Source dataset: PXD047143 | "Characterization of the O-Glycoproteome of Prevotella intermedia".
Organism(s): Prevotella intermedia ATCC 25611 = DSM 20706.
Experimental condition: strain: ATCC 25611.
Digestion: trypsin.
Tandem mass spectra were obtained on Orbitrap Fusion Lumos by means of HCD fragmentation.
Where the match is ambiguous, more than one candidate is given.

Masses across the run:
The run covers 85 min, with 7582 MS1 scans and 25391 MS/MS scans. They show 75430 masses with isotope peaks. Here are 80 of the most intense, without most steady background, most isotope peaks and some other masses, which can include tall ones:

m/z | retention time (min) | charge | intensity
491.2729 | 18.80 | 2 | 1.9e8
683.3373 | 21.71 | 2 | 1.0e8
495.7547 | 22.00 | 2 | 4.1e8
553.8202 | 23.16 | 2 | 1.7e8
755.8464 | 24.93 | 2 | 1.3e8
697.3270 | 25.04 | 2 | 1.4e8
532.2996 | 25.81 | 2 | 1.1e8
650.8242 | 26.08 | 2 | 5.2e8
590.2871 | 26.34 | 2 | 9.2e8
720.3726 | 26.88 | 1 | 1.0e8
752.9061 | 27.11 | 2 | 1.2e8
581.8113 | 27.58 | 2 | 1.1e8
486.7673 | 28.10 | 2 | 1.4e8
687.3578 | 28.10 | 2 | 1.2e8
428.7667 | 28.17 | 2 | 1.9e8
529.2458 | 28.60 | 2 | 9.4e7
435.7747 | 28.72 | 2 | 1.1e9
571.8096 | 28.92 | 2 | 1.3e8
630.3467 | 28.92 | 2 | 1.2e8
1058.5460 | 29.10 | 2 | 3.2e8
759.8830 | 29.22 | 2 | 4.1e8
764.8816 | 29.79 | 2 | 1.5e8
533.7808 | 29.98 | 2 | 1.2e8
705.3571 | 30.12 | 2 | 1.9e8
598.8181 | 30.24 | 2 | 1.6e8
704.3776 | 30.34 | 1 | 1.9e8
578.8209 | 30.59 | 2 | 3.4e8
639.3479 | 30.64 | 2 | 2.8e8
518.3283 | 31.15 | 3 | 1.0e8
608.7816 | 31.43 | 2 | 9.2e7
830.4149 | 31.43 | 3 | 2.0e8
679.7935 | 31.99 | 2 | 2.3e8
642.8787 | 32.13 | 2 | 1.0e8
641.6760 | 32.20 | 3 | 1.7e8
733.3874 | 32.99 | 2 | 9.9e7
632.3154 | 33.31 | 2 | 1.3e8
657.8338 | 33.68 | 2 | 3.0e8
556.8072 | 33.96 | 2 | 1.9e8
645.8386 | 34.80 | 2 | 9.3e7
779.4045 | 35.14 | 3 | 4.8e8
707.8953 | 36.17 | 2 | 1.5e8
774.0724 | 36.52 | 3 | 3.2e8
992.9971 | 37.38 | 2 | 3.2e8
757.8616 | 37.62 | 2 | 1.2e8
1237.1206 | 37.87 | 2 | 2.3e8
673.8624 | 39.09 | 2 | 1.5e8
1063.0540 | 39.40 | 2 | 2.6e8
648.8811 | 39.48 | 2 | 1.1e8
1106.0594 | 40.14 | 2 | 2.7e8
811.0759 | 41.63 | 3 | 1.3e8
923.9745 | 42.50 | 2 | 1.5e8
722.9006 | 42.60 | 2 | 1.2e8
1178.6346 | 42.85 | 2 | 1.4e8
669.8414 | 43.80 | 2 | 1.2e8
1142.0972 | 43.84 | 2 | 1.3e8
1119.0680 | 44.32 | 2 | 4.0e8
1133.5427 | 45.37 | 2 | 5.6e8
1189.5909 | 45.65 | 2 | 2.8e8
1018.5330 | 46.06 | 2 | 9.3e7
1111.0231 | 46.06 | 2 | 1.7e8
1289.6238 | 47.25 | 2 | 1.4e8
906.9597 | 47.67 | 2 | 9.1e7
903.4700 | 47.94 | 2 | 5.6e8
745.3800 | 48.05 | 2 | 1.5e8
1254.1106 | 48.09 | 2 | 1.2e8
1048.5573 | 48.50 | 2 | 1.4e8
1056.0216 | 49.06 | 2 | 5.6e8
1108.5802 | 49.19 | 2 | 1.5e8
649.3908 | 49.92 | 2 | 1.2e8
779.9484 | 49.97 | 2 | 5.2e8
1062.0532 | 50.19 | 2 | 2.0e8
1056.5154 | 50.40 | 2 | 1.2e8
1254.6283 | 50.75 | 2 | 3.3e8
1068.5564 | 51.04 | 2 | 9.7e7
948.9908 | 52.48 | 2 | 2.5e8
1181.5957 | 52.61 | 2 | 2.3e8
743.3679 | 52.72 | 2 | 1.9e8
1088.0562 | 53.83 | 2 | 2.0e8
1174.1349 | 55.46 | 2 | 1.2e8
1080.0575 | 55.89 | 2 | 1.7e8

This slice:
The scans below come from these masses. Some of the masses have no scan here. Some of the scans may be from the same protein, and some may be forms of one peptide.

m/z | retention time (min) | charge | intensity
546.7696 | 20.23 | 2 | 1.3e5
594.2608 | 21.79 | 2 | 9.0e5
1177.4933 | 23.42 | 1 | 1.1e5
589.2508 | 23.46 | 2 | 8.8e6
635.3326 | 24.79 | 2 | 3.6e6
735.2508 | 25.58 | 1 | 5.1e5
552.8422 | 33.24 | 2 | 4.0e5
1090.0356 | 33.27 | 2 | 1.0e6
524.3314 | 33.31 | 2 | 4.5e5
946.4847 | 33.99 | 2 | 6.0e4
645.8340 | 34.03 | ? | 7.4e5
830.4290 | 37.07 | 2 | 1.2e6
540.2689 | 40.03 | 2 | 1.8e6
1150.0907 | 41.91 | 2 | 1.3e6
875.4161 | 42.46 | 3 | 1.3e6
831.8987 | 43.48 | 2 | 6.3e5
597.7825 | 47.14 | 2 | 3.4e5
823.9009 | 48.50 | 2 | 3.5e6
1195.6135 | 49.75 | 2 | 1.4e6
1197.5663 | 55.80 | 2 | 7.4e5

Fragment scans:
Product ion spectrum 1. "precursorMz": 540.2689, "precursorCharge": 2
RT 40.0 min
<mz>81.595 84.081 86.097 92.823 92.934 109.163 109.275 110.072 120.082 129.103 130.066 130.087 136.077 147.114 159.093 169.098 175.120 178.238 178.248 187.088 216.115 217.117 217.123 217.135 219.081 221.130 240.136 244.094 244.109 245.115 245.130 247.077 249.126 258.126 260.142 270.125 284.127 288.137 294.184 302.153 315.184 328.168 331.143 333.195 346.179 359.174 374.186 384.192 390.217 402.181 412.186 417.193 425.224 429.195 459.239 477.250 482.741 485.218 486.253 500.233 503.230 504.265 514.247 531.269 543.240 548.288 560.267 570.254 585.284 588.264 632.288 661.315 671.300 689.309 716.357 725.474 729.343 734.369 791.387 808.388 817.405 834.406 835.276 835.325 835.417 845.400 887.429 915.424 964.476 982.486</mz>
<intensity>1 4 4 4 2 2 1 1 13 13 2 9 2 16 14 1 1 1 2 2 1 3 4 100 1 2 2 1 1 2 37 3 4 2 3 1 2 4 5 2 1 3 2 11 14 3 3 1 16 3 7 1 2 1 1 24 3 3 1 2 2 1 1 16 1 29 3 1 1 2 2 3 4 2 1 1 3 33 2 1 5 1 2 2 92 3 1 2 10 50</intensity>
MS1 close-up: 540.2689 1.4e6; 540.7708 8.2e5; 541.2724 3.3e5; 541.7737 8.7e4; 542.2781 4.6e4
Peak assignments: y1 (147.114); y2 (333.195); y3 (390.217); y4 (477.250); y5 (548.288); y6 (734.369); y7 (835.417); y8 (982.486); b2 (245.130); b3 (346.179); y1-H2O (129.103); y1-NH3 (130.087); y2-H2O (315.184); y4-H2O (459.239); y6-H2O (716.357); y6-NH3++ (359.174); y7-H2O (817.405); y8-H2O (964.476); y8-H2O++ (482.741); b3-H2O (328.168); b4-H2O (514.247); b5-H2O (585.284); b7-H2O (729.343); b8-H2O (915.424); a2 (217.135); p-H2O++ (531.269); internal GW-CO (216.115); internal FT-CO (221.130); internal GW (244.109); internal FT (249.126); internal WA (258.126); internal TW-CO (260.142); internal TW-H2O (270.125); internal TW (288.137); internal SGW (331.143); internal WASG (402.181); imm. K-NH3 (84.081); imm. F (120.082); imm. W (159.093)
Shortlist:
* PFTWASGWK (firm, 99%)

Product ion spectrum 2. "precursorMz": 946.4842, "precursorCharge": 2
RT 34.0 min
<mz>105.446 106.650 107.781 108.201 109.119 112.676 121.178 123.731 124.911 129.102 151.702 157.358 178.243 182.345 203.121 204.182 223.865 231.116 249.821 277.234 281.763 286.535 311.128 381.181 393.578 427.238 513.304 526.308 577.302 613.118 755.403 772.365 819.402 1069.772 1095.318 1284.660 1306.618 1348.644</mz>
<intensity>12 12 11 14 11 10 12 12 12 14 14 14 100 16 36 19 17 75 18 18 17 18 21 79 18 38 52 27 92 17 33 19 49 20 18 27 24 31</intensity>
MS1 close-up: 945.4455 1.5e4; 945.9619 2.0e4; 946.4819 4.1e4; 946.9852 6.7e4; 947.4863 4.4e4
Peak assignments: y3 (381.181); y5 (577.302); y8 (819.402); y13 (1348.644); b2 (231.116); y1-H2O (129.102); y5-CH4SO (513.304); y8-CH4SO (755.403); y13-CH4SO (1284.660); b4-H2O (427.238); b5-H2O (526.308); a2 (203.121)
Shortlist:
* MVLTVTNNTVGGQPVSM(ox)K (good, 90%)

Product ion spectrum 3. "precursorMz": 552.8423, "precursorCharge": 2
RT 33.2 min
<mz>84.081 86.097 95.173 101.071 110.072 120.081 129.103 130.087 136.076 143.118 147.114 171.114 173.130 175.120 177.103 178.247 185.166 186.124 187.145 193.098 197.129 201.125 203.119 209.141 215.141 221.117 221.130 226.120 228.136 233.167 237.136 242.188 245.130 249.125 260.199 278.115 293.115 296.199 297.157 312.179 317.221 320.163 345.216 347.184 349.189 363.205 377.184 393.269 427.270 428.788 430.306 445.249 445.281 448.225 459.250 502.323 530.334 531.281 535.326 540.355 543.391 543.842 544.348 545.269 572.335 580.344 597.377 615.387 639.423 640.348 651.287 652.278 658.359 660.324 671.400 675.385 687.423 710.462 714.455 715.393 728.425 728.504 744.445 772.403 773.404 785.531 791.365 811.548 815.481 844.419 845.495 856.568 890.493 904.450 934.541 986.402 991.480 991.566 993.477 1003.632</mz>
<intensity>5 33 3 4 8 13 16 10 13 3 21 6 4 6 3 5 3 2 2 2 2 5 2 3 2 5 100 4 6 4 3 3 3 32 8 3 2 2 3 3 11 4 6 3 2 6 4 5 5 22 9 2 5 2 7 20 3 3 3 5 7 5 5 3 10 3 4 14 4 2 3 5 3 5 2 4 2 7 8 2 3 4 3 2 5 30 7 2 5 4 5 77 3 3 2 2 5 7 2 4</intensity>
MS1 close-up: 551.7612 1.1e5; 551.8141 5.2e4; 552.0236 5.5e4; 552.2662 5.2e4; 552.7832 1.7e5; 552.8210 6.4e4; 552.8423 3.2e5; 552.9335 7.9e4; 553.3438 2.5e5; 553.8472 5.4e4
Peak assignments: y1 (147.114); y2 (260.199); y3 (317.221); y4 (430.306); y5 (543.391); y6 (728.504); y7 (785.531); y7++ (393.269); y8 (856.568); y8++ (428.788); y9 (1003.632); y9++ (502.323); b2 (249.125); b3 (320.163); b4 (377.184); b6 (675.385); b8 (845.495); y1-H2O (129.103); y1-NH3 (130.087); y2-H2O (242.188); b6-NH3 (658.359); a2 (221.130); a4 (349.189); p-H2O++ (543.842); internal LG-CO (143.118); internal LG (171.114); internal AGK(cam)L (427.270); imm. K-NH3 (84.081); imm. L/I (86.097); imm. F (120.081); p-H2O++ M+1 (544.348)
Shortlist:
* TFAGK(cam)LLGIK (good, 90%)

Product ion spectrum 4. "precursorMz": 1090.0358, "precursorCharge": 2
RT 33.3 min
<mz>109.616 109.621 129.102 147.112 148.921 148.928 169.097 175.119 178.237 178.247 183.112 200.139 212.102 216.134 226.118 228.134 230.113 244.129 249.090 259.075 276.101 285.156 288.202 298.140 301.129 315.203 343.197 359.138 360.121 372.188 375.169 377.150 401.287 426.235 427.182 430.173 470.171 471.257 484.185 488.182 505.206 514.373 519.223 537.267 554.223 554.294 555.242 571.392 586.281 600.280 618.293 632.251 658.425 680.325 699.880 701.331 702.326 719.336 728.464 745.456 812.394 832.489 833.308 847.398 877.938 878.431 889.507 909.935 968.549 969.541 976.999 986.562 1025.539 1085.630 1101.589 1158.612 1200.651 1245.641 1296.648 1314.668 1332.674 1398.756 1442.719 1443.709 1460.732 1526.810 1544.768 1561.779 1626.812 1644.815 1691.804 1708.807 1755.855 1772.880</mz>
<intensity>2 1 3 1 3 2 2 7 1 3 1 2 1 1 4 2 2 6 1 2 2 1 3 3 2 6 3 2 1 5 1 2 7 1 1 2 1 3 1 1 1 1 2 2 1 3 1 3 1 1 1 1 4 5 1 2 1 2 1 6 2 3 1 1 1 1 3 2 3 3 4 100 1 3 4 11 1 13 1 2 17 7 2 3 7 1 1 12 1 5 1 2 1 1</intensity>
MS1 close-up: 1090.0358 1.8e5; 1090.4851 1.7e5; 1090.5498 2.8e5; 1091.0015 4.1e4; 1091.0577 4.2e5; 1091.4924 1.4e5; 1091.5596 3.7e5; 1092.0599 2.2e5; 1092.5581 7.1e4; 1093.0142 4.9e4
Peak assignments: y1 (175.119); y2 (288.202); y3 (401.287); y4 (514.373); y5 (571.392); y6 (658.425); y7 (745.456); y8 (832.489); y9 (889.507); y10 (986.562); y11 (1101.589); y12 (1158.612); y13 (1245.641); y14 (1332.674); y15 (1460.732); y16 (1561.779); y17 (1708.807); b3 (244.129); b4 (343.197); b5 (471.257); b6 (618.293); b7 (719.336); b8 (847.398); y10-H2O (968.549); y10-NH3 (969.541); y14-H2O (1314.668); y15-H2O (1442.719); y15-NH3 (1443.709); y17-CH4SO (1644.815); y18-CH4SO (1772.880); y18-H2O++ (909.935); b2-H2O (169.097); b3-H2O (226.118); b6-CH4SO (554.294); b6-H2O (600.280); b7-H2O (701.331); a3 (216.134); a4 (315.203); internal VQ-CO (200.139); internal TQ-H2O (212.102); internal VQ (228.134); internal TQ (230.113); internal M(ox)T (249.090); internal QM(ox) (276.101); internal GVQ (285.156); internal QM(ox)T-H2O (359.138); internal SGVQ (372.188); internal VQM(ox) (375.169); internal QM(ox)T (377.150); internal QM(ox)TQ (505.206)
Shortlist:
* VSGVQM(ox)TQSSGDPGSSSGILIR (firm, 99%)

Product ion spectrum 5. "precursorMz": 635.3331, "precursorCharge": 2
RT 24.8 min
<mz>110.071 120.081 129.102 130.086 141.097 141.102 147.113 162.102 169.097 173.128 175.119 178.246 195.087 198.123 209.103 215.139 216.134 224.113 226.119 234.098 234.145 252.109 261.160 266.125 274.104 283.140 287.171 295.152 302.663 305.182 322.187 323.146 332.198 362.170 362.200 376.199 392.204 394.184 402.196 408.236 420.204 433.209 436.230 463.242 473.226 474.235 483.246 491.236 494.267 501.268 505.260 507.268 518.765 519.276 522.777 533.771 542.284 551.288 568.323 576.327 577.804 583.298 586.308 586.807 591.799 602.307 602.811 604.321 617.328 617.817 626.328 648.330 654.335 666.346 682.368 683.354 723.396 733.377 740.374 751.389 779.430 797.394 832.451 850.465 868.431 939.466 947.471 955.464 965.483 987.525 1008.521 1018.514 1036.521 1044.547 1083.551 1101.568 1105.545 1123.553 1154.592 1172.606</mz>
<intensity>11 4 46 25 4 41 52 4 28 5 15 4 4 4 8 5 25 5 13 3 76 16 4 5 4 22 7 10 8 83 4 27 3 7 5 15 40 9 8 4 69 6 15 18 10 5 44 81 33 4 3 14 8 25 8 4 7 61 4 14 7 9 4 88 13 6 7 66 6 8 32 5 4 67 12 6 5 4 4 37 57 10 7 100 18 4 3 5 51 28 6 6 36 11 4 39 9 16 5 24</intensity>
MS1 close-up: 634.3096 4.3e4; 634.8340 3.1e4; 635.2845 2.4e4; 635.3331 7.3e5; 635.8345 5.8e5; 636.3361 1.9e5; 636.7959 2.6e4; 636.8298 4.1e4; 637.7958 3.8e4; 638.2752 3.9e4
Peak assignments: y1 (147.113); y2 (234.145); y3 (305.182); y5 (519.276); y6 (666.346); y7 (779.430); y9 (987.525); y9++ (494.267); y10 (1044.547); y10++ (522.777); y11 (1101.568); y11++ (551.288); y12 (1172.606); y12++ (586.807); b2 (169.097); b3 (226.119); b4 (283.140); b5 (420.204); b6 (491.236); b7 (604.321); b7++ (302.663); b8 (751.389); b8++ (376.199); b9 (850.465); b10 (965.483); b10++ (483.246); b11 (1036.521); b11++ (518.765); b12 (1123.553); y1-H2O (129.102); y1-NH3 (130.086); y2-H2O (216.134); y3-H2O (287.171); y4-H2O (402.196); y5-H2O (501.268); y6-H2O (648.330); y11-H2O (1083.551); y11-H2O++ (542.284); y12-H2O (1154.592); y12-H2O++ (577.804); b6-H2O (473.226); b7-H2O (586.308); b8-H2O (733.377); b9-H2O (832.451); b10-H2O (947.471); b11-H2O (1018.514); b12-H2O (1105.545); a2 (141.102); a3 (198.123); a5 (392.204); a6 (463.242); a7 (576.327); a8 (723.396); a11 (1008.521); p-H2O++ (626.328); internal GH (195.087); internal HA (209.103); internal GGH (252.109); internal IF (261.160); internal GHA (266.125); internal DAS (274.104); internal HAI (322.187); internal AGGH (323.146); internal AIF (332.198); internal FVD (362.170); internal FVDA (433.209); imm. H (110.071); imm. F (120.081)
Shortlist:
* PAGGHAIFVDASK (firm, 99%)

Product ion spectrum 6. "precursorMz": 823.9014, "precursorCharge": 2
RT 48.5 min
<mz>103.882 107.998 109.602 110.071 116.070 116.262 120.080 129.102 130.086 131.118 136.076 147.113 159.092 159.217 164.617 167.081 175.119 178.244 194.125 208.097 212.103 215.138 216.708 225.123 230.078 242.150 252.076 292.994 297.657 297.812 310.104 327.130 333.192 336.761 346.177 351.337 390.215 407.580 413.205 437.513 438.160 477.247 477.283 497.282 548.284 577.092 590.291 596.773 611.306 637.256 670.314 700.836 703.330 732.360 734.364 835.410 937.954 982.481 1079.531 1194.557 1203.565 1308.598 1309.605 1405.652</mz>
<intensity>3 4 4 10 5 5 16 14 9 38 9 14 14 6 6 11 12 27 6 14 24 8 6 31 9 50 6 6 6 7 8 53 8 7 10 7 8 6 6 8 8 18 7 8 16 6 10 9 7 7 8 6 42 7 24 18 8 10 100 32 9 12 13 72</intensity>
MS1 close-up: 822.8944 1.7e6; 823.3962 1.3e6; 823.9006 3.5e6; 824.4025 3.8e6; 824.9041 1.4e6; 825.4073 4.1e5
Compared with scan 1, the neutral mass is about 567.26 Da heavier. Recurring here: scan 1's y1, y2, y3, y4, y5, y6, y7 and y8.
Peak assignments: y1 (147.113); y2 (333.192); y3 (390.215); y4 (477.247); y5 (548.284); y6 (734.364); y7 (835.410); y8 (982.481); y9 (1079.531); y10 (1194.557); y11 (1308.598); y12 (1405.652); y12++ (703.330); b2 (242.150); y1-H2O (129.102); y1-NH3 (130.086); b2-NH3 (225.123); internal PN (212.103); internal ND (230.078); internal PND (327.130); internal PFT (346.177); imm. F (120.080); imm. W (159.092); y11 M+1 (1309.605)
Shortlist:
* LQPNDPFTWASGWK (firm, 99%)

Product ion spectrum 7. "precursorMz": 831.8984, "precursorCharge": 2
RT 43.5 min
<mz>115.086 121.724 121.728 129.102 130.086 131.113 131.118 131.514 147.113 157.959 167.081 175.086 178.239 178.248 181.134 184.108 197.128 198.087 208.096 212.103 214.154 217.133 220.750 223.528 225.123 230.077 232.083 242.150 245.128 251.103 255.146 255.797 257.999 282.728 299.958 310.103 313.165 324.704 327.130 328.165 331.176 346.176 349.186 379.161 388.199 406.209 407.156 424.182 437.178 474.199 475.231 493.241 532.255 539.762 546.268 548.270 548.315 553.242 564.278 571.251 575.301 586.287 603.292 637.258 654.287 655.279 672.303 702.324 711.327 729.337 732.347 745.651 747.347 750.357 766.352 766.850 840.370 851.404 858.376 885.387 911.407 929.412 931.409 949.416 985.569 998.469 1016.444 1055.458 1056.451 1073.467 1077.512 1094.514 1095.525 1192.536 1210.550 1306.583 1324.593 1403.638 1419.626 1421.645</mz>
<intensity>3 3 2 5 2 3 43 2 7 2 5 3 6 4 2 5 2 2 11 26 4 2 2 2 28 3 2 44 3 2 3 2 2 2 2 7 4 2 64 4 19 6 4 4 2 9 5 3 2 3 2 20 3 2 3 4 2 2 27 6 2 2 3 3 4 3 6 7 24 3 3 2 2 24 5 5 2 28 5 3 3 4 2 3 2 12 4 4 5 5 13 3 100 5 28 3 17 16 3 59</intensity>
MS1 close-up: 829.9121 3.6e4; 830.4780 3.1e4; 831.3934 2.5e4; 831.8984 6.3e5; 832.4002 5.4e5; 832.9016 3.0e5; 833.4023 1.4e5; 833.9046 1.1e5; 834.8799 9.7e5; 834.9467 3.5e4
Compared with scan 6, this peptide measures about 15.99 Da heavier. Shared peaks include scan 6's b2 and y1. Moved by the same mass: that scan's y2 to 349.186, y3 to 406.209, y4 to 493.241, y5 to 564.278, y6 to 750.357.
Peak assignments: y1 (147.113); y2 (349.186); y3 (406.209); y4 (493.241); y5 (564.278); y6 (750.357); y7 (851.404); y8 (998.469); y9 (1095.525); y9++ (548.270); y10 (1210.550); y11 (1324.593); y12 (1421.645); y12++ (711.327); b2 (242.150); y1-H2O (129.102); y1-NH3 (130.086); y2-H2O (331.176); y3-H2O (388.199); y4-H2O (475.231); y5-H2O (546.268); y6-H2O (732.347); y9-H2O (1077.512); y10-H2O (1192.536); y11-H2O (1306.583); y11-NH3++ (654.287); y12-H2O (1403.638); y12-H2O++ (702.324); y13-H2O++ (766.352); y13-NH3++ (766.850); b2-NH3 (225.123); a2 (214.154); internal PN-CO (184.108); internal PN (212.103); internal PF-CO (217.133); internal ND (230.077); internal PF (245.128); internal PND (327.130); internal PFT-H2O (328.165); internal PFT (346.176); internal PNDP (424.182); internal NDPF (474.199); internal PFTW (532.255); internal PNDPF (571.251); internal PFTWA (603.292); internal PNDPFT (672.303)
Shortlist:
* LQPNDPFTWASGW(ox)K (good, 90%)

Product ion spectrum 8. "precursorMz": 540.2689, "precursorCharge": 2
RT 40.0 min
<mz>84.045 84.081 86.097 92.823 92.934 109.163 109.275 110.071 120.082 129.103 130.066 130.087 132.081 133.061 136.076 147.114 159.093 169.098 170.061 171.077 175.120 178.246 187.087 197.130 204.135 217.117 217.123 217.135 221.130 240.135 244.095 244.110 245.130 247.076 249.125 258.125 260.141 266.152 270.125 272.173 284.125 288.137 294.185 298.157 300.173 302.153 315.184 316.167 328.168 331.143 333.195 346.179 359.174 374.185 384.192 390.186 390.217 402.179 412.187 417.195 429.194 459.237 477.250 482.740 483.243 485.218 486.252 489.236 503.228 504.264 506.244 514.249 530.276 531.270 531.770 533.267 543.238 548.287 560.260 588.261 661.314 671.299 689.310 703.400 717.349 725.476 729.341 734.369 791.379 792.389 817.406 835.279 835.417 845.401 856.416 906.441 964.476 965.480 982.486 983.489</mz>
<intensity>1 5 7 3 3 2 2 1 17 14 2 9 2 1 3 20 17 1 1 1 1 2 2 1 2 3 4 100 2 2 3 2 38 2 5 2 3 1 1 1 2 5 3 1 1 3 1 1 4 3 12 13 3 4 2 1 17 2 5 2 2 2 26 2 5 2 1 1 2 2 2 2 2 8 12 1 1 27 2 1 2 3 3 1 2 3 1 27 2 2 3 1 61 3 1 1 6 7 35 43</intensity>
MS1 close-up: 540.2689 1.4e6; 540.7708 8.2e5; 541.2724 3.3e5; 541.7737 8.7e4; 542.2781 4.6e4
Same precursor as scan 1 and at about the same time. Recurring here: that scan's y1, y2, y3, y4, y5, y6, y7 and y8.
Peak assignments: y1 (147.114); y2 (333.195); y3 (390.217); y4 (477.250); y5 (548.287); y6 (734.369); y7 (835.417); y8 (982.486); b2 (245.130); b3 (346.179); y1-H2O (129.103); y1-NH3 (130.087); y2-H2O (315.184); y2-NH3 (316.167); y4-H2O (459.237); y5-H2O (530.276); y6-NH3 (717.349); y6-NH3++ (359.174); y7-H2O (817.406); y8-H2O (964.476); y8-H2O++ (482.740); b3-H2O (328.168); b4-H2O (514.249); b7-H2O (729.341); a2 (217.135); p-H2O++ (531.270); internal FT-CO (221.130); internal GW (244.110); internal FT (249.125); internal WA (258.125); internal TW-CO (260.141); internal TW-H2O (270.125); internal TW (288.137); internal SGW (331.143); internal WASG (402.179); internal FTWA (506.244); imm. K-NH3 (84.081); imm. F (120.082); imm. W (159.093); y8-H2O M+1 (965.480); y8 M+1 (983.489)
Shortlist:
* PFTWASGWK (firm, 99%)

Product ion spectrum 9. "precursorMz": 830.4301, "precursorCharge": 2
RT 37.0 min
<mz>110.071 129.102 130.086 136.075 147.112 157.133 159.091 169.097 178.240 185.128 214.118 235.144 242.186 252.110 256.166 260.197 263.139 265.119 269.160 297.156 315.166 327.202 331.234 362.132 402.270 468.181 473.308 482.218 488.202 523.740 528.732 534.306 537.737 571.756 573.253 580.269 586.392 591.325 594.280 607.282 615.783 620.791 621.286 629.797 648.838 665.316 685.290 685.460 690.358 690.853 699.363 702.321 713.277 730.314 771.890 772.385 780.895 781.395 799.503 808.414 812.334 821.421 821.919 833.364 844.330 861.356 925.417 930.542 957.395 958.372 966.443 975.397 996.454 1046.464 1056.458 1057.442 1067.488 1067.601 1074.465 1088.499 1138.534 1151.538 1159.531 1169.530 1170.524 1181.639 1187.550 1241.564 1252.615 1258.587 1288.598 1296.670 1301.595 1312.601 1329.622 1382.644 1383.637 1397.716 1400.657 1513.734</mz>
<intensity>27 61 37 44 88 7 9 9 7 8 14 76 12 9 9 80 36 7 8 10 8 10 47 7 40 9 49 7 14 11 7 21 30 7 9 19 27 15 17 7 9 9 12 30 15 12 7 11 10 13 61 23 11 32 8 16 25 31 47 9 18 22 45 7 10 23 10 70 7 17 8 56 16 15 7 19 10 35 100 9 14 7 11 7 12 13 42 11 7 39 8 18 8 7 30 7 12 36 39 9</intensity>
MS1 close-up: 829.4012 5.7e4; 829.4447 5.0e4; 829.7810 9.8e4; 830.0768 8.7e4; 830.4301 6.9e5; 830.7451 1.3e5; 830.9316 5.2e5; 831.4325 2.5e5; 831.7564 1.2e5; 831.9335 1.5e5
Peak assignments: y1 (147.112); y2 (260.197); y3 (331.234); y4 (402.270); y5 (473.308); y6 (586.392); y7 (685.460); y8 (799.503); y9 (930.542); y10 (1067.601); y10++ (534.306); y11 (1181.639); y11++ (591.325); y12 (1296.670); y12++ (648.838); y13 (1397.716); y13++ (699.363); y14++ (780.895); b2 (263.139); b6 (730.314); b7 (861.356); b8 (975.397); b8++ (488.202); b9 (1074.465); b9++ (537.737); b10 (1187.550); b10++ (594.280); b11 (1258.587); b11++ (629.797); b12 (1329.622); b12++ (665.316); b13 (1400.657); b14 (1513.734); y1-H2O (129.102); y1-NH3 (130.086); y2-H2O (242.186); y13-H2O++ (690.358); y13-NH3++ (690.853); y14-H2O++ (771.890); y14-NH3++ (772.385); b7-NH3 (844.330); b8-H2O (957.395); b8-NH3 (958.372); b9-H2O (1056.458); b9-NH3 (1057.442); b9-H2O++ (528.732); b10-H2O (1169.530); b10-NH3 (1170.524); b11-NH3 (1241.564); b11-H2O++ (620.791); b11-NH3++ (621.286); b12-NH3 (1312.601); b13-H2O (1382.644); b13-NH3 (1383.637); a2 (235.144); a6 (702.321); a7 (833.364); a9 (1046.464); p-H2O++ (821.421); p-NH3++ (821.919); internal IA-CO (157.133); internal IA (185.128); internal NV (214.118); internal NH (252.110); internal IAA (256.166); internal YT (265.119); internal NVI (327.202); internal TDNH (468.181); internal HMNV (482.218); imm. H (110.071); imm. Y (136.075); y14++ M+1 (781.395)
Shortlist:
* VYTDNHMNVIAAALK (firm, 99%)

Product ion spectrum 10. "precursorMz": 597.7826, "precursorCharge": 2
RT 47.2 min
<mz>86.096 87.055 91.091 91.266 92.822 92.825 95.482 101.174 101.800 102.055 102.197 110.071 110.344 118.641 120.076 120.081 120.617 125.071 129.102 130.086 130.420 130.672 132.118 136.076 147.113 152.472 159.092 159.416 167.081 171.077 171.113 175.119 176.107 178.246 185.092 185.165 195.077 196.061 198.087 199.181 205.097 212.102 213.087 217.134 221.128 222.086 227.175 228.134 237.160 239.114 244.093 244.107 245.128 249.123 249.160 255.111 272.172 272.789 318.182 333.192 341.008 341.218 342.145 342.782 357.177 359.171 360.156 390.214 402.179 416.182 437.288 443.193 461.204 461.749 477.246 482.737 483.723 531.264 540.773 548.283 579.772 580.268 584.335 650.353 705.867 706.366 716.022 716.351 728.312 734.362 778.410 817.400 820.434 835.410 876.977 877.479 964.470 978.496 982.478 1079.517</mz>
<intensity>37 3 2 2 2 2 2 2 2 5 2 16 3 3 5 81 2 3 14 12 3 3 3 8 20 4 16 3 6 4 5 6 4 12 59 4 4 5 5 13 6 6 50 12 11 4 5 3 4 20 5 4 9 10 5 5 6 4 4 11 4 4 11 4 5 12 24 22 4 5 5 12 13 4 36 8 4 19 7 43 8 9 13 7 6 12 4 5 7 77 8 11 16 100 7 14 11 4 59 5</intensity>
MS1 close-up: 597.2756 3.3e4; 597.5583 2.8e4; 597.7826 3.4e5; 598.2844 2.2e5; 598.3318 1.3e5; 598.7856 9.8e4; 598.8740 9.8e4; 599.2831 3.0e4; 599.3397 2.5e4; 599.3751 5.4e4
Compared with scan 1, this peptide measures about 115.03 Da heavier. The peaks in common include that scan's y1, y2, y3, y4, y5, y6, y7 and y8. Moved by the same mass: scan 1's b2 to 360.156 (b3 here), b3 to 461.204 (b4 here).
Peak assignments: y1 (147.113); y2 (333.192); y3 (390.214); y4 (477.246); y5 (548.283); y6 (734.362); y7 (835.410); y8 (982.478); b2 (213.087); b3 (360.156); b4 (461.204); y1-H2O (129.102); y1-NH3 (130.086); y6-H2O (716.351); y6-NH3++ (359.171); y7-H2O (817.400); y8-H2O (964.470); y8-H2O++ (482.737); b2-H2O (195.077); b3-H2O (342.145); b4-H2O (443.193); a2 (185.092); internal PF-CO (217.134); internal FT-CO (221.128); internal GW (244.107); internal PF (245.128); internal FT (249.123); internal WASG (402.179); imm. F (120.081); imm. W (159.092)
Shortlist:
* DPFTWASGWK (firm, 99%)

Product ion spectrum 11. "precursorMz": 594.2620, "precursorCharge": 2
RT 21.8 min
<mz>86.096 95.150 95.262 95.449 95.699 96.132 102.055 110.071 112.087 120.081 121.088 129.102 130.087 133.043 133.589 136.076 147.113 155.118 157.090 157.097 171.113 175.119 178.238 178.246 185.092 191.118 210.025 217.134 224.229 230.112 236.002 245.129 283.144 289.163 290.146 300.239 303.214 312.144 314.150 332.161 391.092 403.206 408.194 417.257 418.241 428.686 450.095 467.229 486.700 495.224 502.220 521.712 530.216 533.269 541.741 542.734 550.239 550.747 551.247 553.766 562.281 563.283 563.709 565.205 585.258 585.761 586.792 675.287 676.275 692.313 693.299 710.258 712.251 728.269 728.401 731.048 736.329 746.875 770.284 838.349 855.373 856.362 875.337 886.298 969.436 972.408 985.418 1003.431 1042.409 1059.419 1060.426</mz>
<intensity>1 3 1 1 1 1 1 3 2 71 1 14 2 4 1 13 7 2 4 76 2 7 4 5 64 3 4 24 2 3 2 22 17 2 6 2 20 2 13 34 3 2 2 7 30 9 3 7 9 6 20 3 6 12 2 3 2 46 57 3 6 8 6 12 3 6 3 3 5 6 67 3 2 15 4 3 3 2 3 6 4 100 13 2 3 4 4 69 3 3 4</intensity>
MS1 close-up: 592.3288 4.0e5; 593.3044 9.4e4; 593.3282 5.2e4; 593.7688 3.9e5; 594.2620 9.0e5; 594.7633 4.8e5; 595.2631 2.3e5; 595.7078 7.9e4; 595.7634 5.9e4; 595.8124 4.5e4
Peak assignments: y1 (147.113); y2 (303.214); y3 (418.241); y4 (533.269); y5 (693.299); y6 (856.362); y6++ (428.686); y7 (1003.431); y7++ (502.220); y8++ (550.747); b2 (185.092); b3 (332.161); b4 (495.224); b6 (770.284); y1-H2O (129.102); y1-NH3 (130.087); y5-H2O (675.287); y5-NH3 (676.275); y6-H2O (838.349); y7-H2O (985.418); y8-H2O++ (541.741); b3-H2O (314.150); a2 (157.097); a4 (467.229); p-H2O++ (585.258); internal PF-CO (217.134); internal PF (245.129); internal C(cam)DN(deam) (391.092); internal PFY (408.194); imm. R-NH3 (112.087); imm. F (120.081); imm. C(cam) (133.043); imm. Y (136.076); y8++ M+1 (551.247)
Shortlist:
* SPFYC(cam)DN(deam)RK (firm, 99%)

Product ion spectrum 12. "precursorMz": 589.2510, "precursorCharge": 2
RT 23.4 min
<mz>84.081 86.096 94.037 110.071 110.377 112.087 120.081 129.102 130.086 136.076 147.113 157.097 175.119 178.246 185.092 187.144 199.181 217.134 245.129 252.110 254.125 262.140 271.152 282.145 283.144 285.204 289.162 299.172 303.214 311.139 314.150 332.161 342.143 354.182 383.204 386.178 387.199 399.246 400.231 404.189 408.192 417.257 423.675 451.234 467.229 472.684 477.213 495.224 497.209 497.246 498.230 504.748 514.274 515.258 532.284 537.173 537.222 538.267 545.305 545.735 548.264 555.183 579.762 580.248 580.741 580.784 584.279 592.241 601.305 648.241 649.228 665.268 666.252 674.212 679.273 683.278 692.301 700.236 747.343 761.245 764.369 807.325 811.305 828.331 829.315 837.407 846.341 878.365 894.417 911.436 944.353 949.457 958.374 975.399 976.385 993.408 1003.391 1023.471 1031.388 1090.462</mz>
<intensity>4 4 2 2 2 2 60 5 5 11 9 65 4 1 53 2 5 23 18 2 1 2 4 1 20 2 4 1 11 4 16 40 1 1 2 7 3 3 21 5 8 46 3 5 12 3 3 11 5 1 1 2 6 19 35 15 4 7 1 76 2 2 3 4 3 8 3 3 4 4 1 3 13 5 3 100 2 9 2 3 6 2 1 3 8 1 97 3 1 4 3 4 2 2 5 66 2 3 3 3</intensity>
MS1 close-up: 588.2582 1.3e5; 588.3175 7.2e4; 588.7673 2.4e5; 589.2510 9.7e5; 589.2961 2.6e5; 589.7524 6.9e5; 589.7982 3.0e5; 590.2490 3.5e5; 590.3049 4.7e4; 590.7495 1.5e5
Against scan 11, this peptide measures about 10.02 Da lighter. Recurring here: scan 11's b2, b3, b4, y1 and y2. Shifted by that mass, divided by the ion's charge: that scan's y5 to 683.278, y6 to 846.341, y6++ to 423.675, y7 to 993.408, y7++ to 497.209.
Peak assignments: y1 (147.113); y2 (303.214); y3 (417.257); y4 (532.284); y5 (683.278); y5++ (342.143); y6 (846.341); y6++ (423.675); y7 (993.408); y7++ (497.209); y8 (1090.462); y8++ (545.735); b2 (185.092); b3 (332.161); b4 (495.224); b6 (761.245); b8 (1031.388); y1-H2O (129.102); y1-NH3 (130.086); y2-H2O (285.204); y3-H2O (399.246); y3-NH3 (400.231); y4-H2O (514.274); y4-NH3 (515.258); y5-H2O (665.268); y5-NH3 (666.252); y6-H2O (828.331); y6-NH3 (829.315); y7-H2O (975.399); y7-NH3 (976.385); y8-NH3++ (537.222); b3-H2O (314.150); b4-H2O (477.213); a2 (157.097); a4 (467.229); a8 (1003.391); p-H2O++ (580.248); p-NH3++ (580.741); internal PF-CO (217.134); internal PF (245.129); internal NR (271.152); internal FY-CO (283.144); internal FY (311.139); internal DNR (386.178); internal PFY (408.192); internal C(triox)DNR (537.173); internal PFYC(triox)D (674.212); imm. K-NH3 (84.081); imm. R-NH3 (112.087); imm. F (120.081); imm. Y (136.076)
Shortlist:
* SPFYC(triox)DNRK (good, 90%)

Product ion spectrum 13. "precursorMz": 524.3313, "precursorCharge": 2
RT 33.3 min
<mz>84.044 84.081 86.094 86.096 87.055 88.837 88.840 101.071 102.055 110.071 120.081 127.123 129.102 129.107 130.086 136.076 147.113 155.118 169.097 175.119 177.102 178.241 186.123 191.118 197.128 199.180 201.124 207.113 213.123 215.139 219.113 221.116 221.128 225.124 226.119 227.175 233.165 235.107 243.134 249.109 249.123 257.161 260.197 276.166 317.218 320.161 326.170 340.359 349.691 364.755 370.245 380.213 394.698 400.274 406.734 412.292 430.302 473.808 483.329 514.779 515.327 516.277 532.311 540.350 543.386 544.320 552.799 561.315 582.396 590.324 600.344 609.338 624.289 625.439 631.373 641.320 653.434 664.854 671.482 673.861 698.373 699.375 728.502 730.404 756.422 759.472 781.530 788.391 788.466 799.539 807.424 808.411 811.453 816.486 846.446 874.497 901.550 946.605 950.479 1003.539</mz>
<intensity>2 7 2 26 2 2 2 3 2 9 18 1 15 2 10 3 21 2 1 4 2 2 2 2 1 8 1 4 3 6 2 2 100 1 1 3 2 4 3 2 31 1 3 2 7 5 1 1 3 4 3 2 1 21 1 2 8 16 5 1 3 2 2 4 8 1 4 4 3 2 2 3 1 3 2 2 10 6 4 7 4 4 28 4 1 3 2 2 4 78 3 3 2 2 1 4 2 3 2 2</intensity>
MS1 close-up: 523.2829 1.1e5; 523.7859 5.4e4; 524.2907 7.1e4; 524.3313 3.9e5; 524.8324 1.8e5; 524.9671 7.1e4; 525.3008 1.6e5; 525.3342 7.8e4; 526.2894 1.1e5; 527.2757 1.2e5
Relative to scan 3, this peptide measures about 57.02 Da lighter. Recurring here: that scan's b2, b3, y1, y2, y3, y4 and y5. Moved by the same mass, divided by the ion's charge: that scan's b8 to 788.466, y6 to 671.482, y7 to 728.502, y7++ to 364.755, y8 to 799.539.
Peak assignments: y1 (147.113); y2 (260.197); y3 (317.218); y4 (430.302); y5 (543.386); y6 (671.482); y7 (728.502); y7++ (364.755); y8 (799.539); y8++ (400.274); y9 (946.605); y9++ (473.808); b2 (249.123); b3 (320.161); b8 (788.466); b9 (901.550); y1-H2O (129.102); y1-NH3 (130.086); y4-H2O (412.292); b6-H2O (600.344); a2 (221.128); p-H2O++ (515.327); internal GK (186.123); internal FA-CO (191.118); internal FA (219.113); internal AGK (257.161); internal AGKL (370.245); imm. K-NH3 (84.081); imm. L/I (86.096); imm. F (120.081)
Shortlist:
* TFAGKLLGIK (firm, 99%)
Likely interfering peptide: LLELTEDKVSQGIK/3 at m/z 524.97, with b2 (227.175); y5 (532.311); y6 (631.373); y7 (759.472); y8 (874.497); y9 (1003.539)

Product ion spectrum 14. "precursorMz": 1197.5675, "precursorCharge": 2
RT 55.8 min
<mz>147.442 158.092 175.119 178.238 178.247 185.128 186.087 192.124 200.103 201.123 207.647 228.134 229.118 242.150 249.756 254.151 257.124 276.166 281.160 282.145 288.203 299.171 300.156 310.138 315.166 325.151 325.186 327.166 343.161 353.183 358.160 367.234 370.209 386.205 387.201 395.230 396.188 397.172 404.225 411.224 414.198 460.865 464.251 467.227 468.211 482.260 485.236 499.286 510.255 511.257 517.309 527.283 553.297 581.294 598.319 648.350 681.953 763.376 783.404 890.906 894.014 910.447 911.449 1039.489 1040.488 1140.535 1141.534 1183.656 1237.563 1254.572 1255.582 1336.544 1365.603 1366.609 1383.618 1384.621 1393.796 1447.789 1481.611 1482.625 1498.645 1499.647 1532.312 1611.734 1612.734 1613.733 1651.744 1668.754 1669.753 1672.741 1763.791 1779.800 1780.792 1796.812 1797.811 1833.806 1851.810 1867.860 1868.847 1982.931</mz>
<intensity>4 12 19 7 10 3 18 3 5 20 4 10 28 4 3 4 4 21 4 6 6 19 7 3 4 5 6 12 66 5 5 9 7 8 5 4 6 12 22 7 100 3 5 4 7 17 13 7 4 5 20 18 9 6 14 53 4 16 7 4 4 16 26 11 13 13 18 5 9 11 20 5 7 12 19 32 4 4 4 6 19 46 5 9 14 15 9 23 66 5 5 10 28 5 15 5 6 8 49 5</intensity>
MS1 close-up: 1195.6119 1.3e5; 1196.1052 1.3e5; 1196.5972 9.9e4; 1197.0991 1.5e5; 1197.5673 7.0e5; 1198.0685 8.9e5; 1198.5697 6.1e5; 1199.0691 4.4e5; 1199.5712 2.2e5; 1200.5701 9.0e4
Peak assignments: y1 (175.119); y2 (276.166); y3 (404.225); y4 (517.309); y5 (648.350); y6 (763.376); y7 (910.447); y8 (1039.489); y11 (1383.618); y12 (1498.645); y13 (1611.734); y14 (1668.754); y15 (1796.812); y16 (1867.860); b2 (229.118); b3 (343.161); b4 (414.198); b5 (527.283); b6 (598.319); b8 (783.404); y1-NH3 (158.092); y3-NH3 (387.201); y11-H2O (1365.603); y12-NH3 (1481.611); y15-NH3 (1779.800); b3-H2O (325.151); b4-H2O (396.188); b4-NH3 (397.172); b5-NH3 (510.255); b6-NH3 (581.294); b12-NH3 (1237.563); b15-H2O (1613.733); a2 (201.123); a3 (315.166); a4 (386.205); a5 (499.286); internal AL (185.128); internal NA (186.087); internal AQ (200.103); internal LN (228.134); internal LQ (242.150); internal AQG (257.124); internal LNA (299.171); internal LDE (358.160); internal NALA (370.209); y8 M+1 (1040.488); y11-H2O M+1 (1366.609); y12-NH3 M+1 (1482.625); y13 M+1 (1612.734)
Shortlist:
* DLNALAQGLDENTEFDMLQTR (firm, 99%)

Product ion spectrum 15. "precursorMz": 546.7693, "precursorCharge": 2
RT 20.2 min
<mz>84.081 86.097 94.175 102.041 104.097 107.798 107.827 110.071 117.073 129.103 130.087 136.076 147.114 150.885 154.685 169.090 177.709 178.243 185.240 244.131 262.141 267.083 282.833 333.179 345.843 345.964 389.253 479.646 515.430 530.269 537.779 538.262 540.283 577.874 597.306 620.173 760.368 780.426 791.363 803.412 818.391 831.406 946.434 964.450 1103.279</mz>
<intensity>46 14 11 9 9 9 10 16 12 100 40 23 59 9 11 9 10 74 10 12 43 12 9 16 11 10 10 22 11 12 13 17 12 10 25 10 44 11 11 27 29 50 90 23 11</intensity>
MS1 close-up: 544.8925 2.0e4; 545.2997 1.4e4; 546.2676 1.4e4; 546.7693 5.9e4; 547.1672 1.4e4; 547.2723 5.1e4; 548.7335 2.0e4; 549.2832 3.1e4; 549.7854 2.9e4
Peak assignments: y1 (147.114); y2 (262.141); y3 (333.179); b4 (540.283); b5 (597.306); b6 (760.368); b7 (831.406); b8 (946.434); y1-H2O (129.103); y1-NH3 (130.087); y2-H2O (244.131); a7 (803.412); p-NH3++ (538.262); imm. K-NH3 (84.081); imm. Y (136.076)
Shortlist:
* (+26)-VREEGYADK (fair, 75%)

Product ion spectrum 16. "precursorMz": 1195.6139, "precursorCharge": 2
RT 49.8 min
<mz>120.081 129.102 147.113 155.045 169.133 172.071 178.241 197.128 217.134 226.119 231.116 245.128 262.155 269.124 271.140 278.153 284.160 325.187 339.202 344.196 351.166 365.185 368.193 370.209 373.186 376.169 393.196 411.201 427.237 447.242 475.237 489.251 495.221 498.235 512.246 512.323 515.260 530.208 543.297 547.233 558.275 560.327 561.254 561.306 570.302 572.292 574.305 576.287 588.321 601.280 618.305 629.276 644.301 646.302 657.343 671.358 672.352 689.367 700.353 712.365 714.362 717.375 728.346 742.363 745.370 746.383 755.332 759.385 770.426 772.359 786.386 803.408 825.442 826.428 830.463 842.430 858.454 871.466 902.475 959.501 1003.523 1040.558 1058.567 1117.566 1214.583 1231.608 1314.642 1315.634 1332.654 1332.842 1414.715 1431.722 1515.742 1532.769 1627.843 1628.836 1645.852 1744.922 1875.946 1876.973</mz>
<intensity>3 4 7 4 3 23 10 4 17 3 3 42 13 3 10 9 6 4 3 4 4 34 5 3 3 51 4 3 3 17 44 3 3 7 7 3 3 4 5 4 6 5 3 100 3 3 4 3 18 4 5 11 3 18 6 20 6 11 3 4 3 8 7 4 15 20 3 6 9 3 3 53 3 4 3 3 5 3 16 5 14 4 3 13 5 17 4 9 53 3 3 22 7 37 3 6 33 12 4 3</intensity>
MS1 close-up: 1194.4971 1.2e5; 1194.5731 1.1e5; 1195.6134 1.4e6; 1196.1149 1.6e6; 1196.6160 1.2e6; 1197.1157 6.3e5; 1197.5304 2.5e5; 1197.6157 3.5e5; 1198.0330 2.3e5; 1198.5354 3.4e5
Peak assignments: y1 (147.113); y2 (278.153); y3 (365.185); y5 (561.306); y6 (689.367); y7 (746.383); y8 (803.408); y9 (902.475); y10 (1003.523); y11 (1117.566); y12 (1231.608); y13 (1332.654); y14 (1431.722); y15 (1532.769); y16 (1645.852); y17 (1744.922); b2 (172.071); b3 (271.140); b4 (368.193); b5 (515.260); b6 (646.302); b7 (745.370); b8 (858.454); b9 (959.501); b10 (1058.567); y1-H2O (129.102); y5-H2O (543.297); y6-H2O (671.358); y8-NH3 (786.386); y12-NH3 (1214.583); y13-H2O (1314.642); y13-NH3 (1315.634); y15-NH3 (1515.742); y16-NH3 (1628.836); b2-NH3 (155.045); b4-NH3 (351.166); b5-NH3 (498.235); b6-NH3 (629.276); b7-NH3 (728.346); b10-H2O (1040.558); a6 (618.305); a7 (717.375); a8 (830.463); internal VP-CO (169.133); internal VP (197.128); internal PF-CO (217.134); internal QP (226.119); internal MV (231.116); internal PF (245.128); internal PVS (284.160); internal QPV (325.187); internal VPF (344.196); internal PFM (376.169); internal VPFM (475.237); internal PFMVL (588.321); imm. F (120.081)
Shortlist:
* GNVPFMVLTVTNNTVGGQPVSMK (firm, 99%)

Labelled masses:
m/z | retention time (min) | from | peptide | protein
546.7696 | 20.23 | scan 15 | (+26)-VREEGYADK (uncertain) | Tryptophanase (A0A0H5BLG8), if the peptide is right
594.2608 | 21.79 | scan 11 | SPFYC(cam)DN(deam)RK | pyrE
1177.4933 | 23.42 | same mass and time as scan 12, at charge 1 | SPFYC(triox)DNRK | pyrE
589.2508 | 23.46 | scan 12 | SPFYC(triox)DNRK | pyrE
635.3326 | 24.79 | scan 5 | PAGGHAIFVDASK | Tryptophanase (A0A0H5BLG8)
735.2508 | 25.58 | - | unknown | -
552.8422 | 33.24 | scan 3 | TFAGK(cam)LLGIK | pyrE
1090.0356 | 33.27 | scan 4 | VSGVQM(ox)TQSSGDPGSSSGILIR | SusC/RagA family protein (A0A2M8M9J5)
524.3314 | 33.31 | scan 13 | TFAGKLLGIK | pyrE
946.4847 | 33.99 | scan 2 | MVLTVTNNTVGGQPVSM(ox)K | Tryptophanase (A0A0H5BLG8)
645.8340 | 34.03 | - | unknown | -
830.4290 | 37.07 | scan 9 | VYTDNHMNVIAAALK | Tryptophanase (A0A0H5BLG8)
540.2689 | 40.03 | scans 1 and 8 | PFTWASGWK | pyrE
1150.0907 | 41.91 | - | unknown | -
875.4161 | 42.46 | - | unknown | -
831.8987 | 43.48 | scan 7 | LQPNDPFTWASGW(ox)K | pyrE
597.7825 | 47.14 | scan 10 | DPFTWASGWK | pyrE
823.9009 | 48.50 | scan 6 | LQPNDPFTWASGWK | pyrE
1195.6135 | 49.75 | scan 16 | GNVPFMVLTVTNNTVGGQPVSMK | Tryptophanase (A0A0H5BLG8)
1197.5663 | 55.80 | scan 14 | DLNALAQGLDENTEFDMLQTR | Tryptophanase (A0A0H5BLG8)

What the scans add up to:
- Scans 1, 3, 6, 7, 8, 10, 11, 12 and 13: 5 peptides of Orotate phosphoribosyltransferase (pyrE, A0A0H5B1T6). These scans cover residues 7-16 and 20-42 of its 210 residues.
- Scans 2, 5, 9, 14 and 16: 5 peptides of Tryptophanase (CLI71_07880, A0A0H5BLG8). These scans cover residues 173-195, 298-318, 339-351 and 411-425 of its 458 residues. Scan 15 may belong here too.